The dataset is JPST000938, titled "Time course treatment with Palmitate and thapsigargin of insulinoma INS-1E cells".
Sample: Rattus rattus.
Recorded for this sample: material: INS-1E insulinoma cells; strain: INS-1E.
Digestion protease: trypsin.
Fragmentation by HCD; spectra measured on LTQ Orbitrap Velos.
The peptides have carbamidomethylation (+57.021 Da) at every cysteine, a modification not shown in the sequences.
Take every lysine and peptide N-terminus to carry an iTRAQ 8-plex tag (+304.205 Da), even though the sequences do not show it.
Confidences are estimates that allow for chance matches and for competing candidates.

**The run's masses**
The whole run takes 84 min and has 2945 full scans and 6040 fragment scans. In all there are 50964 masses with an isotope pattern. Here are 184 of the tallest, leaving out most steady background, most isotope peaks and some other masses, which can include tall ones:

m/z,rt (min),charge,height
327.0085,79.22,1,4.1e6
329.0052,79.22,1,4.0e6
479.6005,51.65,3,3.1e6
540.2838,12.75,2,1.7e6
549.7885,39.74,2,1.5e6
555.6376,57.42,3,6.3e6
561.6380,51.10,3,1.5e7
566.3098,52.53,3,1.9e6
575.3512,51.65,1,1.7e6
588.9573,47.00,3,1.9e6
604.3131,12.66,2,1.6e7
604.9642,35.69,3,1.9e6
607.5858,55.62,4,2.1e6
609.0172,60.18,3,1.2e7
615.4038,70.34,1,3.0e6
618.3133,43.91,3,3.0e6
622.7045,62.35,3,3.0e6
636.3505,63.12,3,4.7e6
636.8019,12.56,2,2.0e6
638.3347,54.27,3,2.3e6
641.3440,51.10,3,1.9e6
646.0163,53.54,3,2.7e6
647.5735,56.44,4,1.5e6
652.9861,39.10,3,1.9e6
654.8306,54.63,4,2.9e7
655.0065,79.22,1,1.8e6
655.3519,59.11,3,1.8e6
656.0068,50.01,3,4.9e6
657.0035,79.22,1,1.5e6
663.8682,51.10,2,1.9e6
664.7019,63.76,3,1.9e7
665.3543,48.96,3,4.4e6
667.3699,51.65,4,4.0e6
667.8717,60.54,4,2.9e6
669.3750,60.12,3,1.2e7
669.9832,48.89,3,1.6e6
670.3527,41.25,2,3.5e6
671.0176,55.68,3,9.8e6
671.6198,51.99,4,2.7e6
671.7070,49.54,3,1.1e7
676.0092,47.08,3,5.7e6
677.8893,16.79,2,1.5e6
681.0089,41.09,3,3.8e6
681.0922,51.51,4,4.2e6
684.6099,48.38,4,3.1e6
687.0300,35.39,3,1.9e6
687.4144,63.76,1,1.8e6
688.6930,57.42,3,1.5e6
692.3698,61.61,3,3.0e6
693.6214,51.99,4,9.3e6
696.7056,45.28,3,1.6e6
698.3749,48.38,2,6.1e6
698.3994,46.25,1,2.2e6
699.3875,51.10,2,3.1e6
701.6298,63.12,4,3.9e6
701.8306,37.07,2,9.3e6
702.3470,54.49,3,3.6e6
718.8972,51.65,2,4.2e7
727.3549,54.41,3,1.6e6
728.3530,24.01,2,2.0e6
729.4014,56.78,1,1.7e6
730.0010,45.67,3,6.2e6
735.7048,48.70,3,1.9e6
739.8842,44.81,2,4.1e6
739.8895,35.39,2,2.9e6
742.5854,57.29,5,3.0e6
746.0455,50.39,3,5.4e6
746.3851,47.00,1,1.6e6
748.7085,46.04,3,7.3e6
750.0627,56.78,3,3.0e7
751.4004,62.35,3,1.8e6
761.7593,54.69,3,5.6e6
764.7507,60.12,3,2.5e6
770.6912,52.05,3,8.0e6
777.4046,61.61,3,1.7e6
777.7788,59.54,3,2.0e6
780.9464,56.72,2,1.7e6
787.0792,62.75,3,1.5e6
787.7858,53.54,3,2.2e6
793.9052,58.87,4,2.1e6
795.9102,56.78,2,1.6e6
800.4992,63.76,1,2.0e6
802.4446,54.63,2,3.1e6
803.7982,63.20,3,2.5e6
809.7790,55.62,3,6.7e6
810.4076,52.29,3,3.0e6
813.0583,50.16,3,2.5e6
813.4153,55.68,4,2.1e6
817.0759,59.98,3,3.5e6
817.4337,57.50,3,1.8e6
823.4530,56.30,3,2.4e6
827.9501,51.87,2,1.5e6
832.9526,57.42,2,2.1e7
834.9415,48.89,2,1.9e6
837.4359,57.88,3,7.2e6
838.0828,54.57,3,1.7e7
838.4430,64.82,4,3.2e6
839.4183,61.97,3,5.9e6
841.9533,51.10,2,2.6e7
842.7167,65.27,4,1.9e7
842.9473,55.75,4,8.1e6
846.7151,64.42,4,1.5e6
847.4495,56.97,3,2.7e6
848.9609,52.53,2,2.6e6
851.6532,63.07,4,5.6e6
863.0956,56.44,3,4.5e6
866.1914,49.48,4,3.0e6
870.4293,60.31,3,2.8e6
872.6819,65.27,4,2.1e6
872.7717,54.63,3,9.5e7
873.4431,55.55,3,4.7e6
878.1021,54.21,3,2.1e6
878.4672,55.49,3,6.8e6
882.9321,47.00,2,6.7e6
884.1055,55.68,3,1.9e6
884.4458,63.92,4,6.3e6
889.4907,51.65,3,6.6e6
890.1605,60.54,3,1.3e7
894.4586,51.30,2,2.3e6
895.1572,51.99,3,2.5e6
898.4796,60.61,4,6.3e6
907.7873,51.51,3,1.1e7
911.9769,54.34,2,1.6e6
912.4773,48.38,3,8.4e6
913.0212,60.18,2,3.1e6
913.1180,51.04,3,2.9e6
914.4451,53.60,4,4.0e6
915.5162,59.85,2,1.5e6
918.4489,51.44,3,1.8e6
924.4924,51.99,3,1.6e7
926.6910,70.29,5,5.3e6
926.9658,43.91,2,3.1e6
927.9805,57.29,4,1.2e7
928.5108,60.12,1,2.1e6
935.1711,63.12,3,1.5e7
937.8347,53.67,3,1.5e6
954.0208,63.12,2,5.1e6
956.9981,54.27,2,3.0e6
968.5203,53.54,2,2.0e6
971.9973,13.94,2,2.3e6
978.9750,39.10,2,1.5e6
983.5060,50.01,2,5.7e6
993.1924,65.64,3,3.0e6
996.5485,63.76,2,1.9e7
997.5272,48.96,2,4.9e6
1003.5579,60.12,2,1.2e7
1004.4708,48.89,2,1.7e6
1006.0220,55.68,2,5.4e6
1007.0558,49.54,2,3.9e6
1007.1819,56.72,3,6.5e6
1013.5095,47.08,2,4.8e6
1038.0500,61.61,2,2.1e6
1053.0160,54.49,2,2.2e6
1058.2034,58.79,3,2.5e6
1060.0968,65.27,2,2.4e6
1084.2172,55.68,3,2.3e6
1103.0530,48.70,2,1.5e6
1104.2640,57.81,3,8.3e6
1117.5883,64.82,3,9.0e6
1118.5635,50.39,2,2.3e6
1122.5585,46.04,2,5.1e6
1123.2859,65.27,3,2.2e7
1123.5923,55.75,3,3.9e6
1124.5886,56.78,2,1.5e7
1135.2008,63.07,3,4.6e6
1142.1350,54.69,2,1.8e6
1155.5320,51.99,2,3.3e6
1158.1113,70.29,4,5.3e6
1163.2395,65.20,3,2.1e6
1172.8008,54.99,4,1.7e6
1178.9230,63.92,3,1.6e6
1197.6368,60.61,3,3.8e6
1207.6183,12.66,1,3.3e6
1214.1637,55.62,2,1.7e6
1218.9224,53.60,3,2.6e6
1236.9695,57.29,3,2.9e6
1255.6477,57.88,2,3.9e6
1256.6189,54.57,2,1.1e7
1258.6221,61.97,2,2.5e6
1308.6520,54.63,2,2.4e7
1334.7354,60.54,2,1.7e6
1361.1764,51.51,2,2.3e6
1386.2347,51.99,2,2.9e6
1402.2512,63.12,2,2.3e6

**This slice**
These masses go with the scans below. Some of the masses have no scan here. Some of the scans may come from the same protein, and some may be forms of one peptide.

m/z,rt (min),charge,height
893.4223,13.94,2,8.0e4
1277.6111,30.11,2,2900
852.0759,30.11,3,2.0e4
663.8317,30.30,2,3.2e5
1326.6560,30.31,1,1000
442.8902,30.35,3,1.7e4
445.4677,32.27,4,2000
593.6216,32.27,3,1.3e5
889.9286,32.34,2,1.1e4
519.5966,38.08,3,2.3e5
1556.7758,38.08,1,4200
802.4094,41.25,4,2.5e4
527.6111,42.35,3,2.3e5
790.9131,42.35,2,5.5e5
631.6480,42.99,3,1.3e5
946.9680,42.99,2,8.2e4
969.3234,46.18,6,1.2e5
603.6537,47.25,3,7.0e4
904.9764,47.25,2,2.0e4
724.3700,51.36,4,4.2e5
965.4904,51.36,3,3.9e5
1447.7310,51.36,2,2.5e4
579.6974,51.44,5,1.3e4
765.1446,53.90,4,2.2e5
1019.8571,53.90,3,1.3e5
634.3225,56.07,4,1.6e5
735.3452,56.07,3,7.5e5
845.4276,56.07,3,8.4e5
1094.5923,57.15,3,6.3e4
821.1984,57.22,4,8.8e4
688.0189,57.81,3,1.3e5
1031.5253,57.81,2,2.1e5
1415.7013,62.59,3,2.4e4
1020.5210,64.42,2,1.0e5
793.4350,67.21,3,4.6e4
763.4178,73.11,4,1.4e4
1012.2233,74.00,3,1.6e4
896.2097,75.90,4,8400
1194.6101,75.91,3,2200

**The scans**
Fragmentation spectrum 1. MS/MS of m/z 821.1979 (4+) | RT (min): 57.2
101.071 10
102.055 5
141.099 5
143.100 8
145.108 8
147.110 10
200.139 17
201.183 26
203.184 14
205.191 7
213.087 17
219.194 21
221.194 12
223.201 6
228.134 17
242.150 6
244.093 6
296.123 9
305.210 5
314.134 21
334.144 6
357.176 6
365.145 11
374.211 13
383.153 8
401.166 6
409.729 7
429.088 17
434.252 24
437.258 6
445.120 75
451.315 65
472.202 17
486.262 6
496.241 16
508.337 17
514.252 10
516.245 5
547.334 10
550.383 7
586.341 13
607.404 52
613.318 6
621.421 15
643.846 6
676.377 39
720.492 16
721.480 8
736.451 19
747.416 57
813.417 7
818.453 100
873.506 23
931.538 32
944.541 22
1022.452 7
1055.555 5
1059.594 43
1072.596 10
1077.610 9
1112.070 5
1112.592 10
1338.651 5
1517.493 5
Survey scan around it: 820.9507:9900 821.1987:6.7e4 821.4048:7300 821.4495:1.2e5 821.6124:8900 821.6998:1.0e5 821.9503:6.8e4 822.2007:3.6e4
Best hit: ELEAAIQPDTSLVSVM[Oxidation]TVNNEIGVK
Estimated probability: 0.99
Annotated peaks: 101.071 immonium Q | 102.055 immonium E | 213.087 PD internal | 242.150 IQ internal | 244.093 NE internal | 296.123 PDT-H2O internal | 305.210 whole tag | 314.134 PDT internal | 334.144 SVM[Oxidation] internal | 357.176 NEI internal | 401.166 PDTS internal | 434.252 b1 | 451.315 y1 | 514.252 PDTSL internal | 547.334 b2 | 550.383 y2 | 607.404 y3 | 613.318 PDTSLV internal | 676.377 b3 | 720.492 y4 | 747.416 b4 | 818.453 b5 | 931.538 b6 | 1059.594 b7 | 1077.610 y7

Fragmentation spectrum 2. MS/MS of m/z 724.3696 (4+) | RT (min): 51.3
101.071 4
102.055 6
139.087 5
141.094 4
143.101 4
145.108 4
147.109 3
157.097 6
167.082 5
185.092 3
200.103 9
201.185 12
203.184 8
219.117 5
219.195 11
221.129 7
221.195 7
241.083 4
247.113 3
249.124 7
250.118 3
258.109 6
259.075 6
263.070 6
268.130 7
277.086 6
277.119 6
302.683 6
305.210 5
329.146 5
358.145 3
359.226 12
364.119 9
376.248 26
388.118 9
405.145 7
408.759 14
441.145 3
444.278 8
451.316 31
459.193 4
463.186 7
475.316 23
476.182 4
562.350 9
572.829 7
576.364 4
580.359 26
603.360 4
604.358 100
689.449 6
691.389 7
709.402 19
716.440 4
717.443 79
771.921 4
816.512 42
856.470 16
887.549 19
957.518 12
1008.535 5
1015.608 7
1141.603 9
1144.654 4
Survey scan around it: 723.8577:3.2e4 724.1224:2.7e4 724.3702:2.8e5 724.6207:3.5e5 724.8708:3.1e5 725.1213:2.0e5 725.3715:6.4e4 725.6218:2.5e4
Best hit: AVEIVAQEM[Oxidation]VTDM[Oxidation]PSTFEEK
Estimated probability: 0.99
Annotated peaks: 101.071 immonium Q | 102.055 immonium E | 157.097 PS-CO internal | 167.082 PS-H2O internal | 185.092 PS internal | 200.103 AQ internal | 219.117 M[Oxidation]V-CO internal | 221.129 TF-CO internal | 247.113 M[Oxidation]V internal | 249.124 TF internal | 258.109 QE internal | 259.075 EM[Oxidation]-H2O internal | 263.070 DM[Oxidation] internal | 277.086 EM[Oxidation] internal | 277.119 FE internal | 305.210 whole tag | 329.146 AQE internal | 364.119 TDM[Oxidation] internal | 376.248 b1 | 405.145 QEM[Oxidation] internal | 451.316 y1 | 463.186 M[Oxidation]VTD internal | 475.316 b2 | 476.182 AQEM[Oxidation] internal | 562.350 y2-H2O | 576.364 a3 | 580.359 y2 | 604.358 b3 | 689.449 a4 | 691.389 y3-H2O | 709.402 y3 | 717.443 b4 | 816.512 b5 | 856.470 y4 | 887.549 b6 | 957.518 y5 | 1015.608 b7 | 1141.603 y7 | 1144.654 b8

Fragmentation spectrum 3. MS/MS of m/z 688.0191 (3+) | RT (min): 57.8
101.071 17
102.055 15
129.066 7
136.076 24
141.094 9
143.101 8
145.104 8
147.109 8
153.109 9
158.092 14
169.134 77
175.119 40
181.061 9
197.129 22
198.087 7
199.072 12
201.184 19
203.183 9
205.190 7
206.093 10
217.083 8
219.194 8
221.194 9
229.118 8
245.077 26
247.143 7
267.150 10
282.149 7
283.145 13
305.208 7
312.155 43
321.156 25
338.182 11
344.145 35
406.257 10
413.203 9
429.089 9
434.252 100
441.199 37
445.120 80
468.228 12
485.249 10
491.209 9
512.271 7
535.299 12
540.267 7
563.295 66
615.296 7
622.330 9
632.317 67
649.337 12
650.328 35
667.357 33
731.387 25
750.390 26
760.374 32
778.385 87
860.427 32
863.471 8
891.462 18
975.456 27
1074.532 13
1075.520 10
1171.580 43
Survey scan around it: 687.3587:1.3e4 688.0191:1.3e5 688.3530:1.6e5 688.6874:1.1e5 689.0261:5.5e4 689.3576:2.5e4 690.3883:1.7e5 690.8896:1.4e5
Best hit: EESQIPVDEVFFYR
Estimated probability: 0.99
Annotated peaks: 101.071 immonium Q | 102.055 immonium E | 136.076 immonium Y | 158.092 y1-NH3 | 169.134 PV-CO internal | 175.119 y1 | 197.129 PV internal | 199.072 ES-H2O internal | 217.083 ES internal | 229.118 EV internal | 245.077 DE internal | 247.143 VF internal | 305.208 whole tag | 312.155 PVD internal | 321.156 y2-NH3 | 338.182 y2 | 344.145 VDE internal | 406.257 a1 | 434.252 b1 | 441.199 PVDE internal | 468.228 y3-NH3 | 485.249 y3 | 491.209 DEVF internal | 535.299 a2 | 540.267 PVDEV internal | 563.295 b2 | 615.296 y4-NH3 | 622.330 a3 | 632.317 y4 | 650.328 b3 | 731.387 y5 | 750.390 a4 | 760.374 b4-H2O | 778.385 b4 | 860.427 y6 | 863.471 a5 | 891.462 b5 | 975.456 y7 | 1074.532 y8 | 1075.520 y8 13C | 1171.580 y9

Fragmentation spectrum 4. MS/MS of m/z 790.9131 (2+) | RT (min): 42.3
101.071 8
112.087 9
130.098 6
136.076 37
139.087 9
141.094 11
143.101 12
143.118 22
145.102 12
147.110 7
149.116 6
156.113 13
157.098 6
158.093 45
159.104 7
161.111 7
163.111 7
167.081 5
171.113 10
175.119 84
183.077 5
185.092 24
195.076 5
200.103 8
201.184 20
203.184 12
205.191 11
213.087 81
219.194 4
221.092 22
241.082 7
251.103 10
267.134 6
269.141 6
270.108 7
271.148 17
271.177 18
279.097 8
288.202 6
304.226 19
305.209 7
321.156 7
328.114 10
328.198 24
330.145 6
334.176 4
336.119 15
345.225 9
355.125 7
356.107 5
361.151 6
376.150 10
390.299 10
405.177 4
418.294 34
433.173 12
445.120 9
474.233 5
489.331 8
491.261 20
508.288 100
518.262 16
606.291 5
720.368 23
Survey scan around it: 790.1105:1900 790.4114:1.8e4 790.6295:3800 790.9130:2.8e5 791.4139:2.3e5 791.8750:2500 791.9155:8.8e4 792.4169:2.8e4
Best hit: LAQEDPDYGLR
Estimated probability: 0.99
Annotated peaks: 101.071 immonium Q | 112.087 immonium R-NH3 | 136.076 immonium Y | 143.118 GL-CO internal | 158.093 y1-NH3 | 171.113 GL internal | 175.119 y1 | 185.092 DP-CO internal | 200.103 AQ internal | 213.087 DP internal | 221.092 YG internal | 251.103 DY-CO internal | 271.177 y2-NH3 | 279.097 DY internal | 288.202 y2 | 305.209 whole tag | 328.114 DPD internal | 328.198 y3-NH3 | 334.176 YGL internal | 336.119 DYG internal | 345.225 y3 | 376.150 PDY internal | 390.299 a1 | 418.294 b1 | 433.173 PDYG internal | 489.331 b2 | 491.261 y4-NH3 | 508.288 y4 | 606.291 y5-NH3 | 720.368 y6

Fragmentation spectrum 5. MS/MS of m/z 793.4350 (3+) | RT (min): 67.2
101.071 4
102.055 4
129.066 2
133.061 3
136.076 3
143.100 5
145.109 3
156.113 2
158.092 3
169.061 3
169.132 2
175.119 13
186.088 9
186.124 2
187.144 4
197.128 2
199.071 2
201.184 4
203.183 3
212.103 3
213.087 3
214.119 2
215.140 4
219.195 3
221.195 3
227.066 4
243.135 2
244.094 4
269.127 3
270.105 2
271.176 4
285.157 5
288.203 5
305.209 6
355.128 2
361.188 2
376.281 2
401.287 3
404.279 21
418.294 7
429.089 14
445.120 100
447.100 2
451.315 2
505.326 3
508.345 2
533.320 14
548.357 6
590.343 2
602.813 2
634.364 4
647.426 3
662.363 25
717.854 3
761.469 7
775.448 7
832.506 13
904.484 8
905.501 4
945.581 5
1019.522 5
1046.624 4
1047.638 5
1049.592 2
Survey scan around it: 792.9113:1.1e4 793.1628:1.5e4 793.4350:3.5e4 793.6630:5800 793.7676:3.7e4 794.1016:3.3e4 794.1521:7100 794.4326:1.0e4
Best hit: VEELEDQGQTLANVFILR
Estimated probability: 0.99
Annotated peaks: 101.071 immonium Q | 102.055 immonium E | 158.092 y1-NH3 | 175.119 y1 | 271.176 y2-NH3 | 285.157 ANV internal | 288.203 y2 | 305.209 whole tag | 361.188 NVF internal | 376.281 a1 | 401.287 y3 | 404.279 b1 | 505.326 a2 | 533.320 b2 | 548.357 y4 | 634.364 a3 | 647.426 y5 | 662.363 b3 | 761.469 y6 | 775.448 b4 | 832.506 y7 | 904.484 b5 | 905.501 b5 13C | 945.581 y8 | 1019.522 b6 | 1046.624 y9

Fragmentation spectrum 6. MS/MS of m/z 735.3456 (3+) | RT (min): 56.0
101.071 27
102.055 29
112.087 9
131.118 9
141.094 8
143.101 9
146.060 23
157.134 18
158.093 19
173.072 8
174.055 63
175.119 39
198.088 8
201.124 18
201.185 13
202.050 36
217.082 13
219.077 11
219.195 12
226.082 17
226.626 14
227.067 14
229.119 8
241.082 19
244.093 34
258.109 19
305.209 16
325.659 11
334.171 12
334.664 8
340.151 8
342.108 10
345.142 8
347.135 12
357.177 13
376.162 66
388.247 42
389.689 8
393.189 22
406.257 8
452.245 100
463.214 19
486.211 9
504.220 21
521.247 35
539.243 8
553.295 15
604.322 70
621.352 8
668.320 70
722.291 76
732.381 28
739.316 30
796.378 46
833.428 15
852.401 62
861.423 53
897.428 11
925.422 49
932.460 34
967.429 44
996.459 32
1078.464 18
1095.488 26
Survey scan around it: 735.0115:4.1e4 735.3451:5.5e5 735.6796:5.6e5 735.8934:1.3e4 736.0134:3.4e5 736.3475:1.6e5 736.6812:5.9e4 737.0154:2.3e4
Best hit: no peptide assigned

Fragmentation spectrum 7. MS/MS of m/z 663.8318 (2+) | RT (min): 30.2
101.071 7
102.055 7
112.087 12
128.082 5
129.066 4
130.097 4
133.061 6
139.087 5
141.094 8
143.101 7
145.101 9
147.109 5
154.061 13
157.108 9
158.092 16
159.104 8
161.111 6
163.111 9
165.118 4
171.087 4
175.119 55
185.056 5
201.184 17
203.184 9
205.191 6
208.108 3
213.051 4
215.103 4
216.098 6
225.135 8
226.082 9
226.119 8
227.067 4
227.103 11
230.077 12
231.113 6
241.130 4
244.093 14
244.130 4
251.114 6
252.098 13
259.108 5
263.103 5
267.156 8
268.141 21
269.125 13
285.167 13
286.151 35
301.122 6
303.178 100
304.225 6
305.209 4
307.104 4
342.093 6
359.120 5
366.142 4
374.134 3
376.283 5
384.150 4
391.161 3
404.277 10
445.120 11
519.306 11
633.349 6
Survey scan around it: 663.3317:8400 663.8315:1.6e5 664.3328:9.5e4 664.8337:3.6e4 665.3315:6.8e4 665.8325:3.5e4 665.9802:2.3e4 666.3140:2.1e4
Best hit: VDNEFDQR
Estimated probability: 0.99
Annotated peaks: 101.071 immonium Q | 102.055 immonium E | 112.087 immonium R-NH3 | 157.108 y1-H2O | 158.092 y1-NH3 | 175.119 y1 | 285.167 y2-H2O | 286.151 y2-NH3 | 303.178 y2 | 305.209 whole tag | 359.120 DNE internal | 376.283 a1 | 391.161 NEF internal | 404.277 b1 | 519.306 b2 | 633.349 b3

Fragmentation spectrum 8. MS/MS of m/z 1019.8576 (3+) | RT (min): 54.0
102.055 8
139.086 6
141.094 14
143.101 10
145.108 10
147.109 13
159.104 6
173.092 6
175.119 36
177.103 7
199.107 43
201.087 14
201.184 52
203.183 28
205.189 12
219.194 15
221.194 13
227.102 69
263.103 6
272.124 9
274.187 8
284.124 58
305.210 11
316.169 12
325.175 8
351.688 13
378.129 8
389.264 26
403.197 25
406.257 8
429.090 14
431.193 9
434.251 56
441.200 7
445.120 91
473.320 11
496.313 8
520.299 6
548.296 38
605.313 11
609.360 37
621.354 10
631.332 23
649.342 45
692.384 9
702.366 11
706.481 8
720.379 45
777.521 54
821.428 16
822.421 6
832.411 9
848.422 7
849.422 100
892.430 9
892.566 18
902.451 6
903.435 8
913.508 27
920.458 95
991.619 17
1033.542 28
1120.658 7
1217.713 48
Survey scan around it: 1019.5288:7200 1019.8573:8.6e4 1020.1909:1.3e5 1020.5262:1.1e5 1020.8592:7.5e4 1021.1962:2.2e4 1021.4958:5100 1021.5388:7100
Best hit: ENTAEALPEGFFDDPEVDAKVR
Estimated probability: 0.99
Annotated peaks: 102.055 immonium E | 173.092 TA internal | 175.119 y1 | 199.107 PE-CO internal | 201.087 AE internal | 227.102 PE internal | 263.103 FD internal | 272.124 AEA internal | 274.187 y2 | 284.124 PEG internal | 305.210 whole tag | 378.129 FDD internal | 389.264 y4++ | 406.257 a1 | 431.193 PEGF internal | 434.251 b1 | 441.200 DPEV internal | 496.313 y6++ | 520.299 a2 | 548.296 b2 | 609.360 y8++ | 621.354 a3 | 631.332 b3-H2O | 649.342 b3 | 692.384 a4 | 702.366 b4-H2O | 706.481 y3 | 720.379 b4 | 777.521 y4 | 821.428 a5 | 822.421 a5 13C | 849.422 b5 | 902.451 b6-H2O | 903.435 b6-NH3 | 920.458 b6 | 991.619 y6 | 1033.542 b7 | 1120.658 y7 | 1217.713 y8

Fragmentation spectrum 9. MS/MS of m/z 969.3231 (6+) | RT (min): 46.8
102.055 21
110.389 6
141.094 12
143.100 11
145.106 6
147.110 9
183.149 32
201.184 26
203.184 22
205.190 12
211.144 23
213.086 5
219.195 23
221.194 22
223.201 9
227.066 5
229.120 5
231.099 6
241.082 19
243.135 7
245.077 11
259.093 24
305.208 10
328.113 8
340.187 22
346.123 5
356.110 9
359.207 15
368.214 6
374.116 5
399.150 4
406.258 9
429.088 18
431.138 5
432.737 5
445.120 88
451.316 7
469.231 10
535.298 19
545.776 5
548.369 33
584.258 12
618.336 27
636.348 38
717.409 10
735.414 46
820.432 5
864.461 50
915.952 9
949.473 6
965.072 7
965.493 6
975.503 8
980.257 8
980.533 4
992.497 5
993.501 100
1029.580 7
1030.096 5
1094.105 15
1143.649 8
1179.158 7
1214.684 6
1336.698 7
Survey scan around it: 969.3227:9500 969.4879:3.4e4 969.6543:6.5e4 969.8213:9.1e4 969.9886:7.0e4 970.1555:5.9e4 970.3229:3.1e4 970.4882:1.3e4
Best hit: no reliable match

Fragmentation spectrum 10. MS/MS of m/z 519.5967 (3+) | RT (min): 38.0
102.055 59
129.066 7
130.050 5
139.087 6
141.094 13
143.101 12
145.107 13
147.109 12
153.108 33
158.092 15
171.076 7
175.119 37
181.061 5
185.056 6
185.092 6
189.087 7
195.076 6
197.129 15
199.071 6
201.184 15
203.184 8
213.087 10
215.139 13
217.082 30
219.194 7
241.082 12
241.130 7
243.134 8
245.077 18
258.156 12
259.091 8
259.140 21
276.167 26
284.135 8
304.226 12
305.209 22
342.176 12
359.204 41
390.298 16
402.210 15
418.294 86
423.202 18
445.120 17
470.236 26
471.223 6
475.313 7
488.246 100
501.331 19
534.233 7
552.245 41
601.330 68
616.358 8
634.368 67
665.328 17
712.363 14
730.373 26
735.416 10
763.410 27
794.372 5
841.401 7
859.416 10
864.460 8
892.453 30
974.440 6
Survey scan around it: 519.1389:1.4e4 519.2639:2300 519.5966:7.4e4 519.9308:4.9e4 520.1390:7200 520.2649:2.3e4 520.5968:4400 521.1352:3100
Best hit: LTDEEIEM[Oxidation]TR
Estimated probability: 0.99
Annotated peaks: 102.055 immonium E | 158.092 y1-NH3 | 175.119 y1 | 258.156 y2-H2O | 259.140 y2-NH3 | 276.167 y2 | 305.209 whole tag | 359.204 y3-CH4SO | 390.298 a1 | 418.294 b1 | 423.202 y3 | 488.246 y4-CH4SO | 501.331 b2-H2O | 534.233 y4-H2O | 552.245 y4 | 601.330 y5-CH4SO | 616.358 b3-H2O | 634.368 b3 | 665.328 y5 | 730.373 y6-CH4SO | 735.416 a4 | 763.410 b4 | 794.372 y6 | 859.416 y7-CH4SO | 864.460 a5 | 892.453 b5 | 974.440 y8-CH4SO

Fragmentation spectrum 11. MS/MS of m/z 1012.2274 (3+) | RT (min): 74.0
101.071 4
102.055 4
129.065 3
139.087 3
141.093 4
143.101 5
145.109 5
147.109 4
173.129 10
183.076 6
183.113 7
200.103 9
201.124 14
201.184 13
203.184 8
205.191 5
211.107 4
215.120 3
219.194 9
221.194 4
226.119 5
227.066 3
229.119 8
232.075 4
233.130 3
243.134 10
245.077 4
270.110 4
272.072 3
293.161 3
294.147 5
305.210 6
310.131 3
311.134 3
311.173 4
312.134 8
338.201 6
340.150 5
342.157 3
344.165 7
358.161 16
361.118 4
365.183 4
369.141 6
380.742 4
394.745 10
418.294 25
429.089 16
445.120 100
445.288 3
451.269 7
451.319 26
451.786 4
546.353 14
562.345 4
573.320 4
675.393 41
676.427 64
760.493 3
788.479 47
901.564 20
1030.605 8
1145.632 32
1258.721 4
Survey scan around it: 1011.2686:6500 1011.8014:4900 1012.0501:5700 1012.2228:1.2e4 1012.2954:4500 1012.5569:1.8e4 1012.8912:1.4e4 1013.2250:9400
Best hit: IQEIIEDLEAQVTVECAIPQK
Estimated probability: 0.99
Annotated peaks: 101.071 immonium Q | 102.055 immonium E | 173.129 VT-CO internal | 183.113 VT-H2O internal | 200.103 AQ internal | 201.124 VT internal | 226.119 PQ internal | 227.066 ED-H2O internal | 229.119 DL internal | 232.075 CA internal | 243.134 EI internal | 245.077 ED internal | 305.210 whole tag | 340.150 IED-H2O internal | 358.161 IED internal | 361.118 ECA internal | 418.294 b1 | 451.319 y1 | 546.353 b2 | 562.345 y2-NH3 | 675.393 b3 | 676.427 y3 | 760.493 a4 | 788.479 b4 | 901.564 b5 | 1030.605 b6 | 1145.632 b7 | 1258.721 b8

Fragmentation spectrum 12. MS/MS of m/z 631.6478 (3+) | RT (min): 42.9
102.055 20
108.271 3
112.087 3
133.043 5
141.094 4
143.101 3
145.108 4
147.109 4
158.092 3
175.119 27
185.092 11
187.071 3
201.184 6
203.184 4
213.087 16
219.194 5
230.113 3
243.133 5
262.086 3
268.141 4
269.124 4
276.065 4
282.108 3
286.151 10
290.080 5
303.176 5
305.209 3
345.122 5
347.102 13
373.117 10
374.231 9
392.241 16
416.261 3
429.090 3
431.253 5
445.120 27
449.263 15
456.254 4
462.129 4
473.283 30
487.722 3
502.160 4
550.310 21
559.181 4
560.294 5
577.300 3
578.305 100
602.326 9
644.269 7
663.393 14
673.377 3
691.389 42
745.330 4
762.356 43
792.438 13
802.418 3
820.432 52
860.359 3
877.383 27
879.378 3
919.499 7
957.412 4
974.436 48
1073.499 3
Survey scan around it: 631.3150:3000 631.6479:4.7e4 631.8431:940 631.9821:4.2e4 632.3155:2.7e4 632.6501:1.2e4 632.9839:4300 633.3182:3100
Best hit: SGELEVPDCEGLQR
Estimated probability: 0.99
Annotated peaks: 102.055 immonium E | 112.087 immonium R-NH3 | 133.043 immonium C(cam) | 158.092 y1-NH3 | 175.119 y1 | 185.092 PD-CO internal | 187.071 GE internal | 213.087 PD internal | 243.133 EL internal | 262.086 CE-CO internal | 276.065 DC internal | 286.151 y2-NH3 | 290.080 CE internal | 303.176 y2 | 305.209 whole tag | 347.102 CEG internal | 373.117 PDC internal | 392.241 b1 | 416.261 y3 | 431.253 b2-H2O | 449.263 b2 | 456.254 y4-NH3 | 462.129 DCEG internal | 473.283 y4 | 487.722 y8++ | 502.160 PDCE internal | 550.310 a3 | 559.181 PDCEG internal | 560.294 b3-H2O | 578.305 b3 | 602.326 y5 | 663.393 a4 | 673.377 b4-H2O | 691.389 b4 | 745.330 y6-NH3 | 762.356 y6 | 792.438 a5 | 802.418 b5-H2O | 820.432 b5 | 860.359 y7-NH3 | 877.383 y7 | 919.499 b6 | 957.412 y8-NH3 | 974.436 y8 | 1073.499 y9

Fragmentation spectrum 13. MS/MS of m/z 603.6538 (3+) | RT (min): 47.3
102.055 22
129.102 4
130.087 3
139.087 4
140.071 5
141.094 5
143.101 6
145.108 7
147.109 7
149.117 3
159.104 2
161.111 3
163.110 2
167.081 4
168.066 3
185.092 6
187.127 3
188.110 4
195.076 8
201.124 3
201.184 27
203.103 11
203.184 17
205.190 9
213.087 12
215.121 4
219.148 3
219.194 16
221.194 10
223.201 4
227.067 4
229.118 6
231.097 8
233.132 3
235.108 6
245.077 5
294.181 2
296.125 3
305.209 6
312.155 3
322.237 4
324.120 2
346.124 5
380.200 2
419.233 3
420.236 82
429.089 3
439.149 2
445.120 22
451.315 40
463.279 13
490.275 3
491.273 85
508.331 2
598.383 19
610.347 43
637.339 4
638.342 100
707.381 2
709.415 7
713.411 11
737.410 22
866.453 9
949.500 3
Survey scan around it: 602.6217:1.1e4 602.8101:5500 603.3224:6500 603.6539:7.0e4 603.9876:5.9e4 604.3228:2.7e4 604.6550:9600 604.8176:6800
Best hit: DAFVETEDFK
Estimated probability: 0.99
Annotated peaks: 102.055 immonium E | 201.124 VE-CO internal | 203.103 ET-CO internal | 213.087 ET-H2O internal | 227.067 ED-H2O internal | 229.118 VE internal | 231.097 ET internal | 245.077 ED internal | 305.209 whole tag | 346.124 TED internal | 420.236 b1 | 451.315 y1 | 463.279 a2 | 491.273 b2 | 598.383 y2 | 610.347 a3 | 638.342 b3 | 709.415 a4 | 713.411 y3 | 737.410 b4 | 866.453 b5

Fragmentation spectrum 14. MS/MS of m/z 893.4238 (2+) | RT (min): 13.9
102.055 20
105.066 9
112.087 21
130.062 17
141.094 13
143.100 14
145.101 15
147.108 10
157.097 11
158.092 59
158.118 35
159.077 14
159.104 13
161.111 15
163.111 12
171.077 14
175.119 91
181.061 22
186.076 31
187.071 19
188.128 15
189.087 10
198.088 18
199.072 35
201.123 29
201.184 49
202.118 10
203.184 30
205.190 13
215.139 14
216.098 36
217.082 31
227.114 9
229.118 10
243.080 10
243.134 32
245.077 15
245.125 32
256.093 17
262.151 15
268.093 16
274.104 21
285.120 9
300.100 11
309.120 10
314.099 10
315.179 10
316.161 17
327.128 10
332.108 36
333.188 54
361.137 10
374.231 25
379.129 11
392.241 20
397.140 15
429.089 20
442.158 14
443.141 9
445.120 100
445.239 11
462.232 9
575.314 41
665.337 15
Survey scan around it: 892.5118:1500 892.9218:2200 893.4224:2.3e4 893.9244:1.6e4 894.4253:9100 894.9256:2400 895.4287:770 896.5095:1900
Best hit: SSGESQSEDIEASR
Estimated probability: 0.99
Annotated peaks: 102.055 immonium E | 112.087 immonium R-NH3 | 158.092 y1-NH3 | 175.119 y1 | 245.125 y2-NH3 | 256.093 SGE-H2O internal | 262.151 y2 | 274.104 SGE internal | 314.099 SED-H2O internal | 315.179 y3-H2O | 316.161 y3-NH3 | 332.108 SED internal | 333.188 y3 | 361.137 SGES internal | 392.241 b1 | 462.232 y4 | 575.314 y5 | 665.337 b4

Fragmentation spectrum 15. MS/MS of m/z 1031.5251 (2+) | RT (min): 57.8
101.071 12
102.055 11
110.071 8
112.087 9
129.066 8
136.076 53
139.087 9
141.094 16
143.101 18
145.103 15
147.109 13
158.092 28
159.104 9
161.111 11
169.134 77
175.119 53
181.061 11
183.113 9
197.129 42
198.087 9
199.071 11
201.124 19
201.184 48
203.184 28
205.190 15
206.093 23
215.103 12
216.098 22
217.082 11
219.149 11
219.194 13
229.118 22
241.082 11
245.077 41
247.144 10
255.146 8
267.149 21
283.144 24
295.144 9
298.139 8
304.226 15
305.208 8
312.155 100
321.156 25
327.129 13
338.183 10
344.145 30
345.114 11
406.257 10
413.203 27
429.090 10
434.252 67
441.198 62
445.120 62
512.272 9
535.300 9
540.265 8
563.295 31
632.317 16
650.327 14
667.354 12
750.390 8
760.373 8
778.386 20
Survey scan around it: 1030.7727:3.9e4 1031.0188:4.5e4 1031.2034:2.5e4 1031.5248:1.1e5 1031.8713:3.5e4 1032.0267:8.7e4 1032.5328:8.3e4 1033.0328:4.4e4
The same neutral mass as scan 3, in a different charge state and at about the same time. Shared peaks include that scan's b1, b2, b3, b4, y1, y2 and y4.
Best hit: EESQIPVDEVFFYR
Estimated probability: 0.99
Annotated peaks: 101.071 immonium Q | 102.055 immonium E | 112.087 immonium R-NH3 | 136.076 immonium Y | 158.092 y1-NH3 | 175.119 y1 | 305.208 whole tag | 312.155 PVD internal | 321.156 y2-NH3 | 338.183 y2 | 344.145 VDE internal | 406.257 a1 | 434.252 b1 | 441.198 PVDE internal | 535.300 a2 | 540.265 PVDEV internal | 563.295 b2 | 632.317 y4 | 650.327 b3 | 750.390 y12++ | 760.373 b4-H2O | 778.386 b4

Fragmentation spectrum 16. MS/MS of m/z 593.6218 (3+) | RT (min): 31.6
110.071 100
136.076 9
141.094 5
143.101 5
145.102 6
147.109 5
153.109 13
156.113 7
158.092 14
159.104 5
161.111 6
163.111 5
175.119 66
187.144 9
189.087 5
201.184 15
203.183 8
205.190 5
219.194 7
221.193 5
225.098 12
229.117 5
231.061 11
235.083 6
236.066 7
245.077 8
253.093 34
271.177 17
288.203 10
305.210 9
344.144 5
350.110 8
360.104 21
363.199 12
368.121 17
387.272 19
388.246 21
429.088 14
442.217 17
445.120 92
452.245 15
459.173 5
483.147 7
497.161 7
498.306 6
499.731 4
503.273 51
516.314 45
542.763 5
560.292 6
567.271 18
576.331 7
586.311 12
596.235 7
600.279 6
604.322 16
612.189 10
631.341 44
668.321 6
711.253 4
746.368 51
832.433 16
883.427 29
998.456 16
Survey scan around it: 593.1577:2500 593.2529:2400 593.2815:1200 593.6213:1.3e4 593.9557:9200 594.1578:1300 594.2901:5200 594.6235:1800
Best hit: M[Oxidation]DTIDHDDEVIR
Estimated probability: 0.99
Annotated peaks: 110.071 immonium H | 158.092 y1-NH3 | 175.119 y1 | 225.098 DH-CO internal | 229.117 ID internal | 231.061 DD internal | 245.077 DE internal | 253.093 DH internal | 271.177 y2-NH3 | 288.203 y2 | 305.210 whole tag | 344.144 DEV internal | 360.104 DDE internal | 368.121 DHD internal | 387.272 y3 | 442.217 y7++ | 452.245 b1 | 459.173 DDEV internal | 483.147 DHDD internal | 497.161 HDDE internal | 498.306 y4-H2O | 499.731 y8++ | 503.273 b2-CH4SO | 516.314 y4 | 567.271 b2 | 604.322 b3-CH4SO | 631.341 y5 | 668.321 b3 | 746.368 y6 | 832.433 b5-CH4SO | 883.427 y7 | 998.456 y8

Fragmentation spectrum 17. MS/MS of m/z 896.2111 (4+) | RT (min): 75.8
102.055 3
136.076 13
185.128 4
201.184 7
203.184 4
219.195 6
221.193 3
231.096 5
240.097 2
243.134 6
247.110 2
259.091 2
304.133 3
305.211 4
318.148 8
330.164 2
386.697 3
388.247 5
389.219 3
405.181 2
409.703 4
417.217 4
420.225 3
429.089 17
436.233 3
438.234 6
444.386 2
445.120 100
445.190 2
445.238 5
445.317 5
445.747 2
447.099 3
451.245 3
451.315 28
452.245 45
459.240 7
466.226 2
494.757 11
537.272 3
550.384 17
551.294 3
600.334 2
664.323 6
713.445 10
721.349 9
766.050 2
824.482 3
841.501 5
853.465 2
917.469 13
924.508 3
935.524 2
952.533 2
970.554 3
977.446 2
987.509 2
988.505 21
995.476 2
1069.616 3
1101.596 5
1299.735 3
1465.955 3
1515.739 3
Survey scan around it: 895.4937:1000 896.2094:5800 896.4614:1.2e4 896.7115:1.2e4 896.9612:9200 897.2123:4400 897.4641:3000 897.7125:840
Best hit: M[Oxidation]PDGPVALEESYSAVM[Oxidation]GIVTEVEQYVK
Estimated probability: 0.99
Annotated peaks: 102.055 immonium E | 136.076 immonium Y | 304.133 VM[Oxidation]G internal | 305.211 whole tag | 318.148 AVM[Oxidation] internal | 330.164 VTE internal | 405.181 SAVM[Oxidation] internal | 417.217 VM[Oxidation]GI internal | 451.315 y1 | 452.245 b1 | 466.226 PDGPV internal | 537.272 PDGPVA internal | 550.384 y2 | 600.334 b3-CH4SO | 664.323 b3 | 713.445 y3 | 721.349 b4 | 824.482 y4-NH3 | 841.501 y4 | 853.465 b6-CH4SO | 917.469 b6 | 924.508 b7-CH4SO | 952.533 y5-H2O | 970.554 y5 | 988.505 b7 | 1069.616 y6 | 1101.596 b8

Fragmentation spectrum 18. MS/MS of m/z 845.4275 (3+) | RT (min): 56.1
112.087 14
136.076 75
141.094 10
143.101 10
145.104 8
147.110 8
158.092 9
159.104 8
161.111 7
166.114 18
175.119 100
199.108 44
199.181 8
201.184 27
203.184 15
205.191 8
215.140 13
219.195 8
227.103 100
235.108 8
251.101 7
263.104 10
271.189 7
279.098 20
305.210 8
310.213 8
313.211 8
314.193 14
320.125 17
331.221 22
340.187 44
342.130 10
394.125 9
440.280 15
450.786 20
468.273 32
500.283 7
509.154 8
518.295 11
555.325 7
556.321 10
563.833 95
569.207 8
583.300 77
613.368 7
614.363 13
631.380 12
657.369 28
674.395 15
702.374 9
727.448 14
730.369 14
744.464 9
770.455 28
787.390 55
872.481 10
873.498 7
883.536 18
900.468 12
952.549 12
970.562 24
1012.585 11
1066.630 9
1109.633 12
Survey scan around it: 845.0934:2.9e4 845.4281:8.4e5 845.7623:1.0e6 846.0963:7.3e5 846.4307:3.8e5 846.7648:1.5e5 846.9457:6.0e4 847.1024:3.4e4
Best hit: YDFGIYDDDPEIITLERR
Estimated probability: 0.99
Annotated peaks: 112.087 immonium R-NH3 | 136.076 immonium Y | 158.092 y1-NH3 | 166.114 y2++ | 175.119 y1 | 199.108 PE-CO internal | 215.140 IT internal | 227.103 PE internal | 235.108 DF-CO internal | 251.101 YD-CO internal | 263.104 DF internal | 279.098 YD internal | 305.210 whole tag | 313.211 y2-H2O | 314.193 y2-NH3 | 320.125 DFG internal | 331.221 y2 | 340.187 PEI internal | 342.130 DPE internal | 394.125 YDD internal | 440.280 a1 | 450.786 y7++ | 468.273 b1 | 500.283 TLER internal | 509.154 YDDD internal | 556.321 y4-NH3 | 563.833 y9++ | 583.300 b2 | 657.369 y5-NH3 | 674.395 y5 | 702.374 a3 | 730.369 b3 | 770.455 y6-NH3 | 787.390 b4 | 883.536 y7-NH3 | 1012.585 y8-NH3 | 1109.633 y9-NH3

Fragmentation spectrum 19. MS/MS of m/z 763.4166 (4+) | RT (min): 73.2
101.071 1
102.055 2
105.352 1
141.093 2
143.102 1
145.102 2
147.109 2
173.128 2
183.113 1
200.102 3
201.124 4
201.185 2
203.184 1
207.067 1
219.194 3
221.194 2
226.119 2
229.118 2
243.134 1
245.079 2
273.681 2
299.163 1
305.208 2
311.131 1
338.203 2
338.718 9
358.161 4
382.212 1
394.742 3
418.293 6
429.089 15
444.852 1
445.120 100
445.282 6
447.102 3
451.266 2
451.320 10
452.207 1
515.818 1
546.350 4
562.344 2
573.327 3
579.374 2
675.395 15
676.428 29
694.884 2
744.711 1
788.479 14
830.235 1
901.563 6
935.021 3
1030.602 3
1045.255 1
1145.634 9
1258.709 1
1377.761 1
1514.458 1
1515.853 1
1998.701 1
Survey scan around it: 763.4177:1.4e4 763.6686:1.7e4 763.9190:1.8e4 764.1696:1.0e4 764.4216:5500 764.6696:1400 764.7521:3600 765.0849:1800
Best hit: IQEIIEDLEAQ[Deamidated]VTLECAIPQK via the M+1 peak
Estimated probability: 0.55
Other possibilities: IQEIIEDLEAQVTLECAIPQK via the M+2 peak - 0.30
Annotated peaks (top candidate): 101.071 immonium Q | 102.055 immonium E | 305.208 whole tag | 338.718 y3++ | 358.161 IED internal | 418.293 b1 | 451.320 y1 | 546.350 b2 | 562.344 y2-NH3 | 579.374 y2 | 675.395 b3 | 676.428 y3 | 788.479 b4 | 901.563 b5 | 1030.602 b6 | 1145.634 b7 | 1258.709 b8

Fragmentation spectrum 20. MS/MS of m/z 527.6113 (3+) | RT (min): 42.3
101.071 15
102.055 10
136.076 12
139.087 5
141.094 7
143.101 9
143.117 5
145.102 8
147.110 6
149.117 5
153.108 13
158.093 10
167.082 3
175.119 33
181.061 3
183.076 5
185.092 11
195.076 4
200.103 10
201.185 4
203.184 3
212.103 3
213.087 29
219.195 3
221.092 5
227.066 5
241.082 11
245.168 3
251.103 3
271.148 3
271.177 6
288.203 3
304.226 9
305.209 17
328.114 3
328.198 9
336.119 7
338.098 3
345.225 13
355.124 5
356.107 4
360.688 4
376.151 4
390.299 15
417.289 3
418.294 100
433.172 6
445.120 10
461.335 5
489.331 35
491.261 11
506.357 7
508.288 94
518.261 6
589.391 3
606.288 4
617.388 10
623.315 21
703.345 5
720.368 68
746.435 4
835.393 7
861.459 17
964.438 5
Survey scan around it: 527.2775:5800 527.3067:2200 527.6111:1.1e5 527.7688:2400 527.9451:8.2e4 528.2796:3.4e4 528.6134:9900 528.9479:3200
The same neutral mass as scan 4, at another charge and at about the same time. Recurring here: scan 4's b1, b2, y1, y2, y3, y4 and y6.
Best hit: LAQEDPDYGLR
Estimated probability: 0.99
Annotated peaks: 101.071 immonium Q | 102.055 immonium E | 136.076 immonium Y | 158.093 y1-NH3 | 175.119 y1 | 185.092 DP-CO internal | 200.103 AQ internal | 213.087 DP internal | 221.092 YG internal | 271.177 y2-NH3 | 288.203 y2 | 305.209 whole tag | 328.114 DPD internal | 328.198 y3-NH3 | 336.119 DYG internal | 345.225 y3 | 360.688 y6++ | 376.151 PDY internal | 390.299 a1 | 418.294 b1 | 433.172 PDYG internal | 461.335 a2 | 489.331 b2 | 491.261 y4-NH3 | 508.288 y4 | 589.391 a3 | 606.288 y5-NH3 | 617.388 b3 | 623.315 y5 | 703.345 y6-NH3 | 720.368 y6 | 746.435 b4 | 835.393 y7 | 861.459 b5 | 964.438 y8

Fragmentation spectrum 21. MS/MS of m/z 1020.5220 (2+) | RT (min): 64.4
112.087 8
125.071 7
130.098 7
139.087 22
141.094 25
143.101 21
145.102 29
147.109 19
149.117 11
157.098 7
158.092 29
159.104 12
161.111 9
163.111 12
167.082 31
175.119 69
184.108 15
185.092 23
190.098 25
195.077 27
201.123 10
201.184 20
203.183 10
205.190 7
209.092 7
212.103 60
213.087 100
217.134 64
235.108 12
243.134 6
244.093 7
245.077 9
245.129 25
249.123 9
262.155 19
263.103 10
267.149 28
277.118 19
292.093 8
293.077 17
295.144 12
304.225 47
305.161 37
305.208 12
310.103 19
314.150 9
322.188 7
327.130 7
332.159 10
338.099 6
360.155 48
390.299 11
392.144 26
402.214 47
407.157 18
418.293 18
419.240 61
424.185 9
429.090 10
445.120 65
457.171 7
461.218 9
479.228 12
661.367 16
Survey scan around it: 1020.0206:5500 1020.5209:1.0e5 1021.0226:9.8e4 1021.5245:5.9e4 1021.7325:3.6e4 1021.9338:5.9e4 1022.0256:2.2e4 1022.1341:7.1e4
Best hit: unassigned

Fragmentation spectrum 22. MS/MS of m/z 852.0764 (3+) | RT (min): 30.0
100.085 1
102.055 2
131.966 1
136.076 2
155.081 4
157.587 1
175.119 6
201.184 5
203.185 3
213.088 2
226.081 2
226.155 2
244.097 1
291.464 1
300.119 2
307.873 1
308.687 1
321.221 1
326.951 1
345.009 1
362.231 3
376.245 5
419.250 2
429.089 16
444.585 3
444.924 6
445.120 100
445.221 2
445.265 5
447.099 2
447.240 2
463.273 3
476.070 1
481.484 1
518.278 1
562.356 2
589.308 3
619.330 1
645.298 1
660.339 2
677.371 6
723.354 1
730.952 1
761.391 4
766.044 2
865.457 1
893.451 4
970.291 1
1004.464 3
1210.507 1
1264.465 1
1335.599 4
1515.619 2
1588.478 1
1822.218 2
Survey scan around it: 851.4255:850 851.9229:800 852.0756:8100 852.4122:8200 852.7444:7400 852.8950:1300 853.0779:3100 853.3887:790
Best hit: ASVDSETESSPGVNETAAASGQR
Estimated probability: 0.99
Annotated peaks: 102.055 immonium E | 175.119 y1 | 376.245 b1 | 445.265 b2-H2O | 447.240 y4 | 463.273 b2 | 518.278 y5 | 562.356 b3 | 589.308 y6 | 660.339 y7 | 677.371 b4 | 761.391 y8 | 865.457 a6 | 893.451 b6 | 1004.464 y10

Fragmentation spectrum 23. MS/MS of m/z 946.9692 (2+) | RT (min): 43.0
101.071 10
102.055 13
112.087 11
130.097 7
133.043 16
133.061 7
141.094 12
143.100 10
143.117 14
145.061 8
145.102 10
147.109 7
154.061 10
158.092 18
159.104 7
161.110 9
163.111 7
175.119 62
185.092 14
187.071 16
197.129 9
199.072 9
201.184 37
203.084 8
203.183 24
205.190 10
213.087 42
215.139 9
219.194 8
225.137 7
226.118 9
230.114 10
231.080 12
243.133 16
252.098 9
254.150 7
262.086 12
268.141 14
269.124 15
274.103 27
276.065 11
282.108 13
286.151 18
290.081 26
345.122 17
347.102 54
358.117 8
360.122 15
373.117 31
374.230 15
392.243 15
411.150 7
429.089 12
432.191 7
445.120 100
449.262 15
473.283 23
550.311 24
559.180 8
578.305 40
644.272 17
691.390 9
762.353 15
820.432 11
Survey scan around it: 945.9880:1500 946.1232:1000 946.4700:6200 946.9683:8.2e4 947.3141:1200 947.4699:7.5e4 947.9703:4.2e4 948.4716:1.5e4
Same neutral mass as scan 12, in a different charge state and at about the same time. Recurring here: scan 12's b1, b2, b3, b4, b5, y1, y4 and y6.
Best hit: SGELEVPDCEGLQR
Estimated probability: 0.99
Annotated peaks: 101.071 immonium Q | 102.055 immonium E | 112.087 immonium R-NH3 | 133.043 immonium C(cam) | 158.092 y1-NH3 | 175.119 y1 | 286.151 y2-NH3 | 347.102 CEG internal | 373.117 PDC internal | 392.243 b1 | 449.262 b2 | 473.283 y4 | 550.311 a3 | 559.180 PDCEG internal | 578.305 b3 | 691.390 b4 | 762.353 y6 | 820.432 b5

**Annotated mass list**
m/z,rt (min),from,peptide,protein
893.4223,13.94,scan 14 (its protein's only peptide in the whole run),SSGESQSEDIEASR,Ube3a (rests on one peptide)
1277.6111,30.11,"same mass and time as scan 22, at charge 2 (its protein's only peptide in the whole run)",ASVDSETESSPGVNETAAASGQR,Rnmt (rests on one peptide)
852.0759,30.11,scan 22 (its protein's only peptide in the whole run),ASVDSETESSPGVNETAAASGQR,Rnmt (rests on one peptide)
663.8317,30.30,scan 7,VDNEFDQR,Dync1h1
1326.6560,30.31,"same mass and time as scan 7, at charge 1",VDNEFDQR,Dync1h1
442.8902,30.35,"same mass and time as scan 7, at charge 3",VDNEFDQR,Dync1h1
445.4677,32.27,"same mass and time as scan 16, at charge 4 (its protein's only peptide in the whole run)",M[Oxidation]DTIDHDDEVIR,Usp9x (rests on one peptide)
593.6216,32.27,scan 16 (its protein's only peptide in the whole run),M[Oxidation]DTIDHDDEVIR,Usp9x (rests on one peptide)
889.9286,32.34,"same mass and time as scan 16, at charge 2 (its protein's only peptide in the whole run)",M[Oxidation]DTIDHDDEVIR,Usp9x (rests on one peptide)
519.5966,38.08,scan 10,LTDEEIEM[Oxidation]TR,Pmpca
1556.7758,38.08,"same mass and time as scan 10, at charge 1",LTDEEIEM[Oxidation]TR,Pmpca
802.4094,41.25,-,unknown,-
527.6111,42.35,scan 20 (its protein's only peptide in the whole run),LAQEDPDYGLR,Cat (rests on one peptide)
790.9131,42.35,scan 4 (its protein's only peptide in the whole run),LAQEDPDYGLR,Cat (rests on one peptide)
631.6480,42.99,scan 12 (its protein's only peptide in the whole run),SGELEVPDCEGLQR,Spns1 (rests on one peptide)
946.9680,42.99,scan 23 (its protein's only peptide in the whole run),SGELEVPDCEGLQR,Spns1 (rests on one peptide)
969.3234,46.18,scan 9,unknown,-
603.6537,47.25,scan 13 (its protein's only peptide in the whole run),DAFVETEDFK,Smpd2 (rests on one peptide)
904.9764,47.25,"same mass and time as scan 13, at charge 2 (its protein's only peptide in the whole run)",DAFVETEDFK,Smpd2 (rests on one peptide)
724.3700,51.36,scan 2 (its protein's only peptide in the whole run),AVEIVAQEM[Oxidation]VTDM[Oxidation]PSTFEEK,Scp2 (rests on one peptide)
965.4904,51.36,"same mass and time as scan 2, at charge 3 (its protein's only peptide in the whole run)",AVEIVAQEM[Oxidation]VTDM[Oxidation]PSTFEEK,Scp2 (rests on one peptide)
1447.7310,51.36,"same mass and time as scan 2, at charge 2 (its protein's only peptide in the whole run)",AVEIVAQEM[Oxidation]VTDM[Oxidation]PSTFEEK,Scp2 (rests on one peptide)
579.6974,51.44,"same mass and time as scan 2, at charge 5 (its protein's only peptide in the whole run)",AVEIVAQEM[Oxidation]VTDM[Oxidation]PSTFEEK,Scp2 (rests on one peptide)
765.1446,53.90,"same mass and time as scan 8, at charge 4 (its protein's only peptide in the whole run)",ENTAEALPEGFFDDPEVDAKVR,Znf830 (rests on one peptide)
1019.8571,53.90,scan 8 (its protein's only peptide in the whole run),ENTAEALPEGFFDDPEVDAKVR,Znf830 (rests on one peptide)
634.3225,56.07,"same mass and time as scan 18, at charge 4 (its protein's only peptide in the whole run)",YDFGIYDDDPEIITLERR,Dnajc10 (rests on one peptide)
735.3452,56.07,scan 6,unknown,-
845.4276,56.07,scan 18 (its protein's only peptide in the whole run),YDFGIYDDDPEIITLERR,Dnajc10 (rests on one peptide)
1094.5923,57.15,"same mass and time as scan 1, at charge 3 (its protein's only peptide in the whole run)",ELEAAIQPDTSLVSVM[Oxidation]TVNNEIGVK,Nfs1 (rests on one peptide)
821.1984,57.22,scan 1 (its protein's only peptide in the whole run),ELEAAIQPDTSLVSVM[Oxidation]TVNNEIGVK,Nfs1 (rests on one peptide)
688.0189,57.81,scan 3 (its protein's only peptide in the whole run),EESQIPVDEVFFYR,Cebpz (rests on one peptide)
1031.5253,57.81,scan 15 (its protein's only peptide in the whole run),EESQIPVDEVFFYR,Cebpz (rests on one peptide)
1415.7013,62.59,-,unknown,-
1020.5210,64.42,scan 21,unknown,-
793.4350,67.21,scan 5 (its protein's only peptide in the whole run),VEELEDQGQTLANVFILR,Ngef (rests on one peptide)
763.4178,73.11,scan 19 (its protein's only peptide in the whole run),IQEIIEDLEAQ[Deamidated]VTLECAIPQK via the M+1 peak (uncertain),Hdlbp (rests on one peptide)
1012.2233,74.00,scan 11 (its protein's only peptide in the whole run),IQEIIEDLEAQVTVECAIPQK,a variant or close relative of Hdlbp (rests on one peptide)
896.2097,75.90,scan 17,M[Oxidation]PDGPVALEESYSAVM[Oxidation]GIVTEVEQYVK,a variant or close relative of Dync1h1
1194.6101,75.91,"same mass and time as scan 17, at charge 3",M[Oxidation]PDGPVALEESYSAVM[Oxidation]GIVTEVEQYVK,a variant or close relative of Dync1h1

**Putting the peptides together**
- Scans 7 and 17: 2 peptides of Cytoplasmic dynein 1 heavy chain 1 (Dync1h1, P38650, Rattus norvegicus) or of its close relatives.
- Scans 11 and 19: 2 peptides of Vigilin (Hdlbp, Q9Z1A6, Rattus norvegicus) or of its close relatives.